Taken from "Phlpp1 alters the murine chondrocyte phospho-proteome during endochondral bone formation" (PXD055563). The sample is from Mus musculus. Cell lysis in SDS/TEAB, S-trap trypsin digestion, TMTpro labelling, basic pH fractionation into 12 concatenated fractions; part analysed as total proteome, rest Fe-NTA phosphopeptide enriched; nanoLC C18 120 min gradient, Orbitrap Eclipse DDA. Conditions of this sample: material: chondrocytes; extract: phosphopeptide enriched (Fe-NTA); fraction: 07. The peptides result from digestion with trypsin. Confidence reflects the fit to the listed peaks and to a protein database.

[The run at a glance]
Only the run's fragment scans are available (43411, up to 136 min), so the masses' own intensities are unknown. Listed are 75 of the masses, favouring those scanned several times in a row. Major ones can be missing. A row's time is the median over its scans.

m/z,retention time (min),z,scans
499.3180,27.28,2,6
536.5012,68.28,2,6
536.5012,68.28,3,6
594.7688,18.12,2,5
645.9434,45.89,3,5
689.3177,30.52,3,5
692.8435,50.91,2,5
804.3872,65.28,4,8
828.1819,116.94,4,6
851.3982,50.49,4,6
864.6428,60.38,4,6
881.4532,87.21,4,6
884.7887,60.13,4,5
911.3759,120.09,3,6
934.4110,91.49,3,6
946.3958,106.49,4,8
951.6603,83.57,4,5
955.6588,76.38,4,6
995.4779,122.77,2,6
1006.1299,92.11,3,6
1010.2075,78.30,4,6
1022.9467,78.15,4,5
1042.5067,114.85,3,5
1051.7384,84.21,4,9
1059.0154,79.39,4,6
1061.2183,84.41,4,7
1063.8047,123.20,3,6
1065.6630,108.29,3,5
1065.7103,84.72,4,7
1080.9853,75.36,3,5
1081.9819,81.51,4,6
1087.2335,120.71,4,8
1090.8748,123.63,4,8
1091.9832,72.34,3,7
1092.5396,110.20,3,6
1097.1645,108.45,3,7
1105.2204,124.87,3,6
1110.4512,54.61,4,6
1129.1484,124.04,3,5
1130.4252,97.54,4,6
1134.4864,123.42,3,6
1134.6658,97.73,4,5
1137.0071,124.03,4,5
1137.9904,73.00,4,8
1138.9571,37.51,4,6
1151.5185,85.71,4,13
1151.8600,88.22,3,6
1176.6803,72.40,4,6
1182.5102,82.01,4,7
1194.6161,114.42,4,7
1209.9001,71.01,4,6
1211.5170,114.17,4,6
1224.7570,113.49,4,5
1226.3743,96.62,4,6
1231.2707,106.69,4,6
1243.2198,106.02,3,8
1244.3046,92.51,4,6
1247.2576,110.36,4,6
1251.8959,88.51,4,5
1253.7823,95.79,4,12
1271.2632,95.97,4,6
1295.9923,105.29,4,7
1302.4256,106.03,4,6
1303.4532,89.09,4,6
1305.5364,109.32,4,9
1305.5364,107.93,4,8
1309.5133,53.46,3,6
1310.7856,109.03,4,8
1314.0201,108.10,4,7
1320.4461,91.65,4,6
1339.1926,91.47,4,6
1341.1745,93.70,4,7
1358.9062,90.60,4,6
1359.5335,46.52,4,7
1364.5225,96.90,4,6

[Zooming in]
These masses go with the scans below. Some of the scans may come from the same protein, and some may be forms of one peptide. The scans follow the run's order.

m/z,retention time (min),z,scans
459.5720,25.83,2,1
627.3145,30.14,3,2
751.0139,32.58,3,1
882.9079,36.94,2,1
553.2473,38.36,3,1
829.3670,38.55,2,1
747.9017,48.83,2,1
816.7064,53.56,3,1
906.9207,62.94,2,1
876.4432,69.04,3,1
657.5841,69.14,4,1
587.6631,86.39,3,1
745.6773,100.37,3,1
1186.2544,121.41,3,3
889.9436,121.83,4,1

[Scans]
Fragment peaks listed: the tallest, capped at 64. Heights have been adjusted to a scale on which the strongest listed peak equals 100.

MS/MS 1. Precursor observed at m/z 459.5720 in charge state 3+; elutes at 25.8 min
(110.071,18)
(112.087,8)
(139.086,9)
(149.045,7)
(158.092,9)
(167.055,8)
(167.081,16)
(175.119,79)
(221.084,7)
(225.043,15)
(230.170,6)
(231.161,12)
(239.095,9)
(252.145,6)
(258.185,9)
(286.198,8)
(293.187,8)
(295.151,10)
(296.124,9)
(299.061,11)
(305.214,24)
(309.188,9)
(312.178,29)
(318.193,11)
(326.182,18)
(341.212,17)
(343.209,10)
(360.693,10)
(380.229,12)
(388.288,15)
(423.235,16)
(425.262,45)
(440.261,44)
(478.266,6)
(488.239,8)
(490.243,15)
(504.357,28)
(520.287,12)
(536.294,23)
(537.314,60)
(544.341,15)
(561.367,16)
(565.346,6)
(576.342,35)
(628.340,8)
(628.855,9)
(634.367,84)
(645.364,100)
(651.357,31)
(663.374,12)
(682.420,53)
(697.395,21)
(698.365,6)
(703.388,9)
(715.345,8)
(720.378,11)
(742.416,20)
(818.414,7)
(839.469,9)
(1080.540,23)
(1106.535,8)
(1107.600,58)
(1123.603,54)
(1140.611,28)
Ion assignments: -
Proposed peptide: unidentified

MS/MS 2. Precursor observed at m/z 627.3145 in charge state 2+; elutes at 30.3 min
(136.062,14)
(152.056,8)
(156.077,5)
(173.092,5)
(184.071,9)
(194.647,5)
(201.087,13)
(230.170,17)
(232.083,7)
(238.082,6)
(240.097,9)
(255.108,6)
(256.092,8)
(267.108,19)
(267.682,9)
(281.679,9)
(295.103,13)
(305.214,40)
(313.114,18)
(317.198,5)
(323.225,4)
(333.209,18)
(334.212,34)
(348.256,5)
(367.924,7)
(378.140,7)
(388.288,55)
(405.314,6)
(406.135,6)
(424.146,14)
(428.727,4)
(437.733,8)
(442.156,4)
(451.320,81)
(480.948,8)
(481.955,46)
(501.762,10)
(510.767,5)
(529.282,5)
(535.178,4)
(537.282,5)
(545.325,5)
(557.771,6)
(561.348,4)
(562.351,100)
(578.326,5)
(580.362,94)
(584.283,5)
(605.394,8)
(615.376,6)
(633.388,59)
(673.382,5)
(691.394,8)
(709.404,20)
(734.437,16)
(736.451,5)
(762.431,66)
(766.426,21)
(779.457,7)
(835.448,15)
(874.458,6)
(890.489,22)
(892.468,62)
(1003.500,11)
Ion assignments: -
Proposed peptide: unknown

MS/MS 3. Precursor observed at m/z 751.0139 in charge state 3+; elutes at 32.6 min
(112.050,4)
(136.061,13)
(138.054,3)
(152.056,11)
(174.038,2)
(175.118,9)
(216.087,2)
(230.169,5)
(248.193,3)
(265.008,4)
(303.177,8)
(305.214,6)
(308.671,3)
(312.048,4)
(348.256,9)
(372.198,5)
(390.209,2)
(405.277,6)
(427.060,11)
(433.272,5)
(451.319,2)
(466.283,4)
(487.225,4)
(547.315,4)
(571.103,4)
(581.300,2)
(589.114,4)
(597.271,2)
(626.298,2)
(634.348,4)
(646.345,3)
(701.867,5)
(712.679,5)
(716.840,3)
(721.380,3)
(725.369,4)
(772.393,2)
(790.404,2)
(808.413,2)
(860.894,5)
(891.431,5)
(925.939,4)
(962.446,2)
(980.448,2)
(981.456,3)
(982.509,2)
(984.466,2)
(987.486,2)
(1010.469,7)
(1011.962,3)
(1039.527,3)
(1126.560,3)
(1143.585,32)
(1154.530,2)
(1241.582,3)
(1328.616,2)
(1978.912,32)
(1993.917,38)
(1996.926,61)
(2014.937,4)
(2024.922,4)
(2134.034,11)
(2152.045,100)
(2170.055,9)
Ion assignments:
mz,ion
175.118,y1
303.177,y2
433.272,b1
547.315,b2
634.348,b3
721.380,b4
808.413,b5
1010.469,b7
1154.530,b9
891.431,b15²⁺
372.198,y3-H3PO4
487.225,y4-H3PO4
1143.585,y11-H3PO4
716.840,y14-H3PO4²⁺
860.894,y17-H3PO4²⁺
790.404,b5-H2O
925.939,b16-H3PO4²⁺
405.277,a1
305.214,cleaved tag
Proposed peptide: [+304.2071]-QNSSSSDSGGSIVRDS[+79.9663]QR 90%; or [+304.2071]-QNSSSSDSGGS[+79.9663]IVRDSQR 5%
The peaks do not settle the modification site.
Protein: Epidermal growth factor receptor kinase substrate 8 (Eps8, Q08509)

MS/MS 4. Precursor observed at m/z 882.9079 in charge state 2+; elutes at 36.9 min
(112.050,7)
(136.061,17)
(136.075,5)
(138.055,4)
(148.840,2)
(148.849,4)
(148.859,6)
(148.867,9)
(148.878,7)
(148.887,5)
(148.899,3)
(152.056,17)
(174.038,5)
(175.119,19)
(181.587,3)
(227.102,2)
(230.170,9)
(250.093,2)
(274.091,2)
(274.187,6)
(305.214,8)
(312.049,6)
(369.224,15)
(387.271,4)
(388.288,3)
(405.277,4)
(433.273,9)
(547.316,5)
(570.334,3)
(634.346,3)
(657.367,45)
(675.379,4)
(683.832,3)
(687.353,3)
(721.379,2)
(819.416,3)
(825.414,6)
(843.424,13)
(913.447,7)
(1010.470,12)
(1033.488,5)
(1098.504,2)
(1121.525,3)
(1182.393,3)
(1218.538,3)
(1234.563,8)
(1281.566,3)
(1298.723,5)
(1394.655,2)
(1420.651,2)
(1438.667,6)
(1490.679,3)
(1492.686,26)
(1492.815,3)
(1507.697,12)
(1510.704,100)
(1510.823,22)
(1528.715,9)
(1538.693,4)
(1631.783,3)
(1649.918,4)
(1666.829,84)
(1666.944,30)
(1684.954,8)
Relative to scan 3, this peptide measures about 486.22 Da lighter. Recurring here: that scan's b1, b2, b3, b4, b7 and y1.
Ion assignments:
mz,ion
175.119,y1
274.187,y2
387.271,y3
433.273,b1
547.316,b2
634.346,b3
721.379,b4
1010.470,b7
570.334,y6-H3PO4
657.367,y7-H3PO4
1033.488,y11-H3PO4
1234.563,y13-H3PO4
405.277,a1
305.214,cleaved tag
Proposed peptide: [+304.2071]-QNSSSSDSGGS[+79.9663]IVR 75%; or [+304.2071]-QNSSSSDS[+79.9663]GGSIVR 25%
The peaks do not settle the modification site.
Protein: Epidermal growth factor receptor kinase substrate 8 (Eps8, Q08509)

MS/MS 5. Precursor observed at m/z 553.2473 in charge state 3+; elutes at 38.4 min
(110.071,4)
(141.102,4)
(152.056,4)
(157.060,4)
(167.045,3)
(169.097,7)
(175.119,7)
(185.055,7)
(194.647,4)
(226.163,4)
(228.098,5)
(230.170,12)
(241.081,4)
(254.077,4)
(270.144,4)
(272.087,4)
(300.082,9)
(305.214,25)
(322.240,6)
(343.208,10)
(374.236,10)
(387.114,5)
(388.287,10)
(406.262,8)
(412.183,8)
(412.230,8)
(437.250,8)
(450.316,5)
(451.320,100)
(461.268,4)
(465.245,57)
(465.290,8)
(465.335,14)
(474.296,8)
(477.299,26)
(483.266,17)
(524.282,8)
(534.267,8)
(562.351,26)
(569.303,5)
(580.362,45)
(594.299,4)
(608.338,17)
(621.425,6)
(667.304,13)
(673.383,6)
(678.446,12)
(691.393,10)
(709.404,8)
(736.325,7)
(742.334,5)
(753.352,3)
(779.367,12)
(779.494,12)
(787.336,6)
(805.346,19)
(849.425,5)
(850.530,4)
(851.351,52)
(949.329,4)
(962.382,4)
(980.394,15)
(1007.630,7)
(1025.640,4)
Ion assignments:
mz,ion
451.320,y1
226.163,y1²⁺
580.362,y2
709.404,y3
465.245,b1
667.304,b3
949.329,b5
562.351,y2-H2O
691.393,y3-H2O
534.267,b2-H2O
736.325,b4-H3PO4
851.351,b5-H3PO4
980.394,b6-H3PO4
437.250,a1
524.282,a2
305.214,cleaved tag
Proposed peptide: [+304.2071]-C[+57.0215]SDS[+79.9663]DEEK[+304.2071] 98%
Protein: Clathrin interactor 1 (Clint1, Q99KN9)

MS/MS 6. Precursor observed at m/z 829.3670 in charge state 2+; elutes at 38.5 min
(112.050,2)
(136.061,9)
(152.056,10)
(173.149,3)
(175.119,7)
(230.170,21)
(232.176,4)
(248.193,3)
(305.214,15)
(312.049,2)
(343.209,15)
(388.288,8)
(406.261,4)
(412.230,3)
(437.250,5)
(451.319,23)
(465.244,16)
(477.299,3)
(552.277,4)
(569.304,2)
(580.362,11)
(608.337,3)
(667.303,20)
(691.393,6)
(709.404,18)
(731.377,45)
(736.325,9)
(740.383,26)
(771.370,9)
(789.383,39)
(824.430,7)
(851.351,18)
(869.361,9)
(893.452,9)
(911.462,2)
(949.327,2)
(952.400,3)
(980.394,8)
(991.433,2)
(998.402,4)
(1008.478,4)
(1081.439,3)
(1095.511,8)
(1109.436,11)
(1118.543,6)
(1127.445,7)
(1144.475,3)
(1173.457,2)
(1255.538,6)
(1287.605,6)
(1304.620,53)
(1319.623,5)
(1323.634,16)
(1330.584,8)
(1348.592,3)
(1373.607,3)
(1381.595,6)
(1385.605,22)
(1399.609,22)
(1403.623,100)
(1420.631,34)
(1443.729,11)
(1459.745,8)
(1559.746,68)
Same neutral mass as scan 5, in a different charge state and at about the same time. Shared peaks include that scan's b1, b3, b5, y1, y2 and y3.
Ion assignments:
mz,ion
451.319,y1
580.362,y2
709.404,y3
824.430,y4
991.433,y5
465.244,b1
552.277,b2
667.303,b3
949.327,b5
691.393,y3-H2O
893.452,y5-H3PO4
1008.478,y6-H3PO4
1095.511,y7-H3PO4
736.325,b4-H3PO4
851.351,b5-H3PO4
980.394,b6-H3PO4
1109.436,b7-H3PO4
437.250,a1
305.214,cleaved tag
Proposed peptide: [+304.2071]-C[+57.0215]SDS[+79.9663]DEEK[+304.2071] 99%
Protein: Clathrin interactor 1 (Clint1, Q99KN9)

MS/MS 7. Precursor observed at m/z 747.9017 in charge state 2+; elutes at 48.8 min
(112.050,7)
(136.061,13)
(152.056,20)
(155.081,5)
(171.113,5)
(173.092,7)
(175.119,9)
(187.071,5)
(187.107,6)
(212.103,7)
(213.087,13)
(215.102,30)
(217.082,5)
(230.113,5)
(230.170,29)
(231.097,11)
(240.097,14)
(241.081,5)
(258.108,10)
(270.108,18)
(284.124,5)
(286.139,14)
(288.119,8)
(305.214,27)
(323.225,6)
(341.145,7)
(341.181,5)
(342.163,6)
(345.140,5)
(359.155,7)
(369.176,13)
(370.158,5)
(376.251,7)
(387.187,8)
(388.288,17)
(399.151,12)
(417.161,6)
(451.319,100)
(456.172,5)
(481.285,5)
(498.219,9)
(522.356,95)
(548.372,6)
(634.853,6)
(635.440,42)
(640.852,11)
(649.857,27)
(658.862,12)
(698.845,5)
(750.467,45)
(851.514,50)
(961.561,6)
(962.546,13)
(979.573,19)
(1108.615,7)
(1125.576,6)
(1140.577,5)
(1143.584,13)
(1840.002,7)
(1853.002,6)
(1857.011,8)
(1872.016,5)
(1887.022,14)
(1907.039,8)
Ion assignments:
mz,ion
451.319,y1
522.356,y2
635.440,y3
750.467,y4
851.514,y5
979.573,y6
1108.615,y7
640.852,y9²⁺
215.102,b2
286.139,b3
387.187,b4
961.561,y6-H2O
962.546,y6-NH3
481.285,y6-H2O²⁺
369.176,b4-H2O
498.219,b5-H2O
187.107,a2
155.081,int. AT-H2O
173.092,int. AT
187.071,int. DA
212.103,int. QT-H2O
213.087,int. TE-H2O
217.082,int. TD
230.113,int. QT
231.097,int. TE
240.097,int. EQ-H2O
258.108,int. EQ
270.108,int. DAT-H2O
288.119,int. DAT
341.145,int. TEQ-H2O
345.140,int. QTD
359.155,int. TEQ
417.161,int. DATE
305.214,cleaved tag
Proposed peptide: VDATEQTDLAK[+304.2071] 99%
Protein: Protein disulfide-isomerase A4 (Pdia4, P08003)

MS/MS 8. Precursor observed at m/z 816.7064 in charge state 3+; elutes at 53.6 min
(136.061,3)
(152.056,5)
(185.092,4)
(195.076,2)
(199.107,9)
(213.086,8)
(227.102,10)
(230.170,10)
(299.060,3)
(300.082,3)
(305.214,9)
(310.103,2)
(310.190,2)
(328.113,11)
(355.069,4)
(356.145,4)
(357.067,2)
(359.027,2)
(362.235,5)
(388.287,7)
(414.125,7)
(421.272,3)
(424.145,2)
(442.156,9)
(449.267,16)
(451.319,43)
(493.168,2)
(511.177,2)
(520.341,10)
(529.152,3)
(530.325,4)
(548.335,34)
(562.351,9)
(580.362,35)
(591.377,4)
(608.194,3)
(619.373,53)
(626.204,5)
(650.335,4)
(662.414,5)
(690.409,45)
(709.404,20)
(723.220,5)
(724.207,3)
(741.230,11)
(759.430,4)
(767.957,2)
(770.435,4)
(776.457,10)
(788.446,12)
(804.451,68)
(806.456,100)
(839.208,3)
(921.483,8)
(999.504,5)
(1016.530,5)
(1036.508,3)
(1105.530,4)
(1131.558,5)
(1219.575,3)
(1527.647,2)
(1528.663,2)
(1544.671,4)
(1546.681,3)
Ion assignments:
mz,ion
451.319,y1
580.362,y2
709.404,y3
806.456,y4
921.483,y5
1036.508,y6
362.235,b1
449.267,b2
548.335,b3
619.373,b4
690.409,b5
804.451,b6
1016.530,b8
1131.558,b9
562.351,y2-H2O
788.446,y4-H2O
1105.530,y7-H3PO4
1219.575,y8-H3PO4
1546.681,y11-H3PO4
530.325,b3-H2O
999.504,b8-NH3
1544.671,b13-H3PO4
421.272,a2
520.341,a3
591.377,a4
662.414,a5
776.457,a6
185.092,int. PD-CO
199.107,int. PE-CO
213.086,int. PD
227.102,int. PE
328.113,int. PDD
356.145,int. PEE
442.156,int. NPDD
305.214,cleaved tag
Proposed peptide: [+304.2071]-GSVAANPDDNS[+79.9663]DDPEEK[+304.2071] 99%
Protein: Testis-specific Y-encoded-like protein 2 (Tspyl2, Q7TQI8)

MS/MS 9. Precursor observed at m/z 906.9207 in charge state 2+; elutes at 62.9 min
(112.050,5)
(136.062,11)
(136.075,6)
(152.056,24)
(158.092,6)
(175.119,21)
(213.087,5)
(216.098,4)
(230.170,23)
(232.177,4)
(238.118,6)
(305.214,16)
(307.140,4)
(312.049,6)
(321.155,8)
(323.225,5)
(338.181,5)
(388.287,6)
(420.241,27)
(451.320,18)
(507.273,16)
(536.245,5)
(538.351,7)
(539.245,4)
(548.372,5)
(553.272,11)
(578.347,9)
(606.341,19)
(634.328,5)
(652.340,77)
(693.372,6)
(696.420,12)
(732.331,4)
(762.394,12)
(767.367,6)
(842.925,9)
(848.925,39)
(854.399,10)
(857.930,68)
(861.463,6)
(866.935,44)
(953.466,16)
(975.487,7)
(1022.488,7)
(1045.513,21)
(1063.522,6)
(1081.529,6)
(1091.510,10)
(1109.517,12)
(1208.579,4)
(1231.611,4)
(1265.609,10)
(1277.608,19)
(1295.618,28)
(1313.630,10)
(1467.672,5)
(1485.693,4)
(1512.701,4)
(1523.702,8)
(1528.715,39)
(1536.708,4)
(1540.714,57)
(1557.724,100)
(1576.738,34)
Ion assignments:
mz,ion
175.119,y1
338.181,y2
553.272,y4
652.340,y5
767.367,y6
854.399,y7
953.466,y8
420.241,b1
507.273,b2
606.341,b3
693.372,b4
158.092,y1-NH3
321.155,y2-NH3
536.245,y4-NH3
634.328,y5-H2O
1022.488,y9-H3PO4
1109.517,y10-H3PO4
1208.579,y11-H3PO4
1295.618,y12-H3PO4
762.394,b5-H3PO4
861.463,b6-H3PO4
1063.522,b8-H3PO4
578.347,a3
857.930,prec-H3PO4²⁺
216.098,int. SQ
136.075,Y immonium
305.214,cleaved tag
Proposed peptide: [+304.2071]-DSVSS[+79.9663]VSDVSQYR 98%
Protein: Epidermal growth factor receptor kinase substrate 8 (Eps8, Q08509)

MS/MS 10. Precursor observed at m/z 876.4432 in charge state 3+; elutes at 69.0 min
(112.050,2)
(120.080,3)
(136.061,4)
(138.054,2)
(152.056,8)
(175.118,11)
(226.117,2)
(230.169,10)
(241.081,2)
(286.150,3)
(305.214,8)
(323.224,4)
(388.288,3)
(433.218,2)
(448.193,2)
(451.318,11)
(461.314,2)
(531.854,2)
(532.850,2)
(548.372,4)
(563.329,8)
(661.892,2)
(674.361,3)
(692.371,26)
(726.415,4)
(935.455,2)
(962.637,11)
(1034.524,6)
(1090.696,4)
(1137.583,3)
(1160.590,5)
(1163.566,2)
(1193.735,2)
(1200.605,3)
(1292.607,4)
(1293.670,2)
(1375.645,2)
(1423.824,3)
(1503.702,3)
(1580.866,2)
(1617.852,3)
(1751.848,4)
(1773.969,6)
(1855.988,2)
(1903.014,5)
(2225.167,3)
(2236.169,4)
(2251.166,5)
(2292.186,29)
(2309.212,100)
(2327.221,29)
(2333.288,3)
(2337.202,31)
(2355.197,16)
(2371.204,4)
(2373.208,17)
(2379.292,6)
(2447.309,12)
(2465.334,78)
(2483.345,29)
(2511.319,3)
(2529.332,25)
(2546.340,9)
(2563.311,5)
Ion assignments:
mz,ion
175.118,y1
563.329,y4
692.371,y5
935.455,y7
1034.524,y8
1163.566,y9
1292.607,y10
461.314,b1
286.150,y2-NH3
433.218,y3-NH3
674.361,y5-H2O
1375.645,y11-CH4SO
1503.702,y12-CH4SO
962.637,b3-H3PO4
1090.696,b4-H3PO4
120.080,F immonium
305.214,cleaved tag
Proposed peptide: [+304.2071]-RK[+304.2071]S[+79.9663]QM[+15.9949]EEVQDELFQR 99%
Protein: Epidermal growth factor receptor kinase substrate 8 (Eps8, Q08509)

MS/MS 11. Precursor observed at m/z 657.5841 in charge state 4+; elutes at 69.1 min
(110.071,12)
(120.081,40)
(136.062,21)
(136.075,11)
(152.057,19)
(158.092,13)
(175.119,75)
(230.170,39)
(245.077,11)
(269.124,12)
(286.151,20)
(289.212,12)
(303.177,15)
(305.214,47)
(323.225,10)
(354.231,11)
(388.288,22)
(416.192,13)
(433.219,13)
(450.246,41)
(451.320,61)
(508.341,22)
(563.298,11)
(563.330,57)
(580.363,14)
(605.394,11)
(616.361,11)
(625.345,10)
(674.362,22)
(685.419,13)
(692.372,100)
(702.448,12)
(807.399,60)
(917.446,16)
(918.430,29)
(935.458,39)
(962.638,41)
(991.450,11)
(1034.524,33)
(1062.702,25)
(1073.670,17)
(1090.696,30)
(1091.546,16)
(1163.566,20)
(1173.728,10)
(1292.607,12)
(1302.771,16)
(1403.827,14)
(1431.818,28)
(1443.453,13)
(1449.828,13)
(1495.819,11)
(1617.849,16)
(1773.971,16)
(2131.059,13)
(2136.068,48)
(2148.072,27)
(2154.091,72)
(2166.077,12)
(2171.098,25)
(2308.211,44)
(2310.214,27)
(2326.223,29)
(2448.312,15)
The same neutral mass as scan 10, in a different charge state and at about the same time. Recurring here: scan 10's y1, y4, y5, y7, y8, y9 and y10.
Ion assignments:
mz,ion
175.119,y1
303.177,y2
450.246,y3
563.330,y4
692.372,y5
807.399,y6
935.458,y7
1034.524,y8
1163.566,y9
1292.607,y10
158.092,y1-NH3
286.151,y2-NH3
433.219,y3-NH3
674.362,y5-H2O
917.446,y7-H2O
918.430,y7-NH3
962.638,b3-H3PO4
1090.696,b4-H3PO4
1495.819,b7-H3PO4
245.077,int. DE
120.081,F immonium
305.214,cleaved tag
Proposed peptide: [+304.2071]-RK[+304.2071]S[+79.9663]QM[+15.9949]EEVQDELFQR 99%
Protein: Epidermal growth factor receptor kinase substrate 8 (Eps8, Q08509)

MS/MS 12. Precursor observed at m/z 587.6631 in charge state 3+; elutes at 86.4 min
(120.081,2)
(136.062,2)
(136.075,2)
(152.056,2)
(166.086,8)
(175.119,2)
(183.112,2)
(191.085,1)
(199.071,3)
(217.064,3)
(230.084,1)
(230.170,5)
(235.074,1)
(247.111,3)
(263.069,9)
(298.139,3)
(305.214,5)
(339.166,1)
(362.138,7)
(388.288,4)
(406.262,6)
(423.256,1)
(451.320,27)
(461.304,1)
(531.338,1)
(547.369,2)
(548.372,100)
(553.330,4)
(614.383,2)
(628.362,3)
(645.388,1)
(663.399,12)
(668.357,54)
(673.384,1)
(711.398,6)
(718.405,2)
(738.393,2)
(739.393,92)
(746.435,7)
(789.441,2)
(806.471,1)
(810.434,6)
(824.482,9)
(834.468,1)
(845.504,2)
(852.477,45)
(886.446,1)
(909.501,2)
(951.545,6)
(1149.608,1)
Ion assignments:
mz,ion
451.320,y1
548.372,y2
663.399,y3
810.434,y4
909.501,y5
406.262,b1
553.330,b2
668.357,b3
739.393,b4
852.477,b5
951.545,b6
645.388,y3-H2O
746.435,y4-CH4SO
845.504,y5-CH4SO
834.468,b5-H2O
1149.608,b8-CH4SO
711.398,a4
824.482,a5
235.074,int. M[+15.9949]D-CO
247.111,int. VM[+15.9949]
263.069,int. M[+15.9949]D
362.138,int. VM[+15.9949]D
120.081,F immonium
305.214,cleaved tag
Proposed peptide: [+304.2071]-TFDAIVM[+15.9949]DPK[+304.2071] 99%
Protein: Protein disulfide-isomerase A4 (Pdia4, P08003)

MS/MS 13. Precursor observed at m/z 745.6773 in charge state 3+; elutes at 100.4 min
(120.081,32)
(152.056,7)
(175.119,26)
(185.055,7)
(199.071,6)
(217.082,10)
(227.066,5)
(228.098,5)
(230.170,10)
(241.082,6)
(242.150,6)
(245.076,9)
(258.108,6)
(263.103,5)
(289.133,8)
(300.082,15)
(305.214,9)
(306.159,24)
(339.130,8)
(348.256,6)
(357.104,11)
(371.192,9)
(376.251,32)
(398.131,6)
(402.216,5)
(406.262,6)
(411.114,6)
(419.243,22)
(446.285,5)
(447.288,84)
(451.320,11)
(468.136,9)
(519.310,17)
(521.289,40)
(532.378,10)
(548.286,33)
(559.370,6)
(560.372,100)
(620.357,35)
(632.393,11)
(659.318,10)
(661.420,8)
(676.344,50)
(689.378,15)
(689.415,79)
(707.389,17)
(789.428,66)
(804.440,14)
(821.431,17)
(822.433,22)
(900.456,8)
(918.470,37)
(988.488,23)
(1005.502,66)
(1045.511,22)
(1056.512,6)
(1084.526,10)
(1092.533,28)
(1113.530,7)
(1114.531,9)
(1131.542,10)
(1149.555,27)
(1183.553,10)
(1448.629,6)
Ion assignments:
mz,ion
175.119,y1
306.159,y2
419.243,y3
548.286,y4
676.344,y5
789.428,y6
918.470,y7
1005.502,y8
1092.533,y9
1149.555,y10
376.251,b1
447.288,b2
560.372,b3
689.415,b4
804.440,b5
289.133,y2-NH3
402.216,y3-NH3
659.318,y5-NH3
900.456,y7-H2O
1131.542,y10-H2O
1448.629,y13-H3PO4
988.488,b7-H3PO4
1045.511,b8-H3PO4
348.256,a1
532.378,a3
661.420,a4
199.071,int. SE-H2O
217.082,int. SE
227.066,int. ED-H2O
242.150,int. LQ
245.076,int. ED
258.108,int. QE
371.192,int. ELQ
305.214,cleaved tag
Proposed peptide: [+304.2071]-AALEDS[+79.9663]N[+0.9840]GSSELQEIMR 90%
Protein: Epidermal growth factor receptor kinase substrate 8 (Eps8, Q08509)

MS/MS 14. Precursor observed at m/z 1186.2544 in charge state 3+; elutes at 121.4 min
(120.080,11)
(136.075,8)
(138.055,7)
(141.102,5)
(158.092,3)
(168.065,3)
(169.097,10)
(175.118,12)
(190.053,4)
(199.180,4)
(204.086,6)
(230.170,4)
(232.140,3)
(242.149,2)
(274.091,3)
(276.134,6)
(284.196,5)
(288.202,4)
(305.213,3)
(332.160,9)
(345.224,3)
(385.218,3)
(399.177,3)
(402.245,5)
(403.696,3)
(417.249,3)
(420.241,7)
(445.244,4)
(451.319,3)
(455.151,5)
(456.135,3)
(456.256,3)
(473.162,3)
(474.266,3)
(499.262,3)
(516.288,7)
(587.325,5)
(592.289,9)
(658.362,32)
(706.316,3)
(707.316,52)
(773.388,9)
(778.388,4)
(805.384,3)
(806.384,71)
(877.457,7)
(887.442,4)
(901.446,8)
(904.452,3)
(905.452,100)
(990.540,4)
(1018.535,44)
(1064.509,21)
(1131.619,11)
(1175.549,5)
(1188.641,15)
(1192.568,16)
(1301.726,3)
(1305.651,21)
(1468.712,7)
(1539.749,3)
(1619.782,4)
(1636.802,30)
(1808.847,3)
Ion assignments:
mz,ion
175.118,y1
288.202,y2
402.245,y3
516.288,y4
587.325,y5
658.362,y6
773.388,y7
901.446,y8
1064.509,y9
1192.568,y10
1305.651,y11
1468.712,y12
1539.749,y13
1636.802,y14
1808.847,y16
420.241,b1
592.289,b3
707.316,b4
806.384,b5
905.452,b6
1018.535,b7
1131.619,b8
1188.641,b9
1301.726,b10
158.092,y1-NH3
385.218,y3-NH3
499.262,y4-NH3
1175.549,y10-NH3
1619.782,y14-NH3
887.442,b6-H2O
778.388,a5
877.457,a6
990.540,a7
141.102,int. PA-CO
169.097,int. PA
242.149,int. LQ
276.134,int. FQ
284.196,int. IIG
332.160,int. PAY
445.244,int. PAYL
120.080,F immonium
136.075,Y immonium
305.213,cleaved tag
Proposed peptide: [+304.2071]-DGDDVVIIGLFQGDGDPAYLQYQDAANNLR 99%
Protein: Protein disulfide-isomerase A4 (Pdia4, P08003)

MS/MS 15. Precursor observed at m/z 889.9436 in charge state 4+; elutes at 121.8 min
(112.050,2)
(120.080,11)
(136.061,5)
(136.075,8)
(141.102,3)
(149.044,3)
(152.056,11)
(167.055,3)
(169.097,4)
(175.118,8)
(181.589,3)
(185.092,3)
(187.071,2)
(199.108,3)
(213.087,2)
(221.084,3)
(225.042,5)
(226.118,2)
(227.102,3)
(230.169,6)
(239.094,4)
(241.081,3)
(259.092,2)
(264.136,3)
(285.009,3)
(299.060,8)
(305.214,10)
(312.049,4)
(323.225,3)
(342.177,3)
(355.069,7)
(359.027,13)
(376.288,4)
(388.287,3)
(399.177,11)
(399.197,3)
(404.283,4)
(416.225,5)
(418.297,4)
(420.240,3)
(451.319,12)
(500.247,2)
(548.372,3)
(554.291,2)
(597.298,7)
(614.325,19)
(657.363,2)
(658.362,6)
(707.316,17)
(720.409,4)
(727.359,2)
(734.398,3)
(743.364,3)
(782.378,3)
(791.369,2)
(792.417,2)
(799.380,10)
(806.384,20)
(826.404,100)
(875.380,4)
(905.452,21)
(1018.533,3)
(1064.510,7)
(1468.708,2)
The same neutral mass as scan 14, at another charge and at about the same time. The peaks in common include that scan's b4, b5, b6, b7, y1, y6, y9 and y12.
Ion assignments:
mz,ion
175.118,y1
658.362,y6
1064.510,y9
1468.708,y12
420.240,b1
707.316,b4
806.384,b5
905.452,b6
1018.533,b7
342.177,int. NNL
120.080,F immonium
136.075,Y immonium
305.214,cleaved tag
Proposed peptide: [+304.2071]-DGDDVVIIGLFQGDGDPAYLQYQDAANNLR 90%
Protein: Protein disulfide-isomerase A4 (Pdia4, P08003)

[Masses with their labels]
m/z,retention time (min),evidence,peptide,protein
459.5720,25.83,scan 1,unlabelled,-
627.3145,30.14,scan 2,unlabelled,-
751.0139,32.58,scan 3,[+304.2071]-QNSSSSDSGGSIVRDS[+79.9663]QR (site uncertain),Eps8
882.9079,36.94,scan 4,[+304.2071]-QNSSSSDSGGS[+79.9663]IVR (site uncertain),Eps8
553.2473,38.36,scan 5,[+304.2071]-C[+57.0215]SDS[+79.9663]DEEK[+304.2071],Clint1
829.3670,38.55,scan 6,[+304.2071]-C[+57.0215]SDS[+79.9663]DEEK[+304.2071],Clint1
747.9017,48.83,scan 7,VDATEQTDLAK[+304.2071],Pdia4
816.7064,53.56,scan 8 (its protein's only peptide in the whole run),[+304.2071]-GSVAANPDDNS[+79.9663]DDPEEK[+304.2071],Tspyl2 (rests on one peptide)
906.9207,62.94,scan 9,[+304.2071]-DSVSS[+79.9663]VSDVSQYR,Eps8
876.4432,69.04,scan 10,[+304.2071]-RK[+304.2071]S[+79.9663]QM[+15.9949]EEVQDELFQR,Eps8
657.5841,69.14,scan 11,[+304.2071]-RK[+304.2071]S[+79.9663]QM[+15.9949]EEVQDELFQR,Eps8
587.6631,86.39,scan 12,[+304.2071]-TFDAIVM[+15.9949]DPK[+304.2071],Pdia4
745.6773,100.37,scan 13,[+304.2071]-AALEDS[+79.9663]N[+0.9840]GSSELQEIMR,Eps8
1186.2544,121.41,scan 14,[+304.2071]-DGDDVVIIGLFQGDGDPAYLQYQDAANNLR,Pdia4
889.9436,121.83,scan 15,[+304.2071]-DGDDVVIIGLFQGDGDPAYLQYQDAANNLR,Pdia4

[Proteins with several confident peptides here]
- Scans 3, 4, 9, 10, 11 and 13: 5 peptides of Epidermal growth factor receptor kinase substrate 8 (Eps8, Q08509). These scans cover residues 54-66, 656-673, 682-696 and 781-797 of its 821 residues.
- Scans 7, 12, 14 and 15: 3 peptides of Protein disulfide-isomerase A4 (Pdia4, P08003). These scans cover residues 228-238, 295-324 and 527-536 of its 638 residues.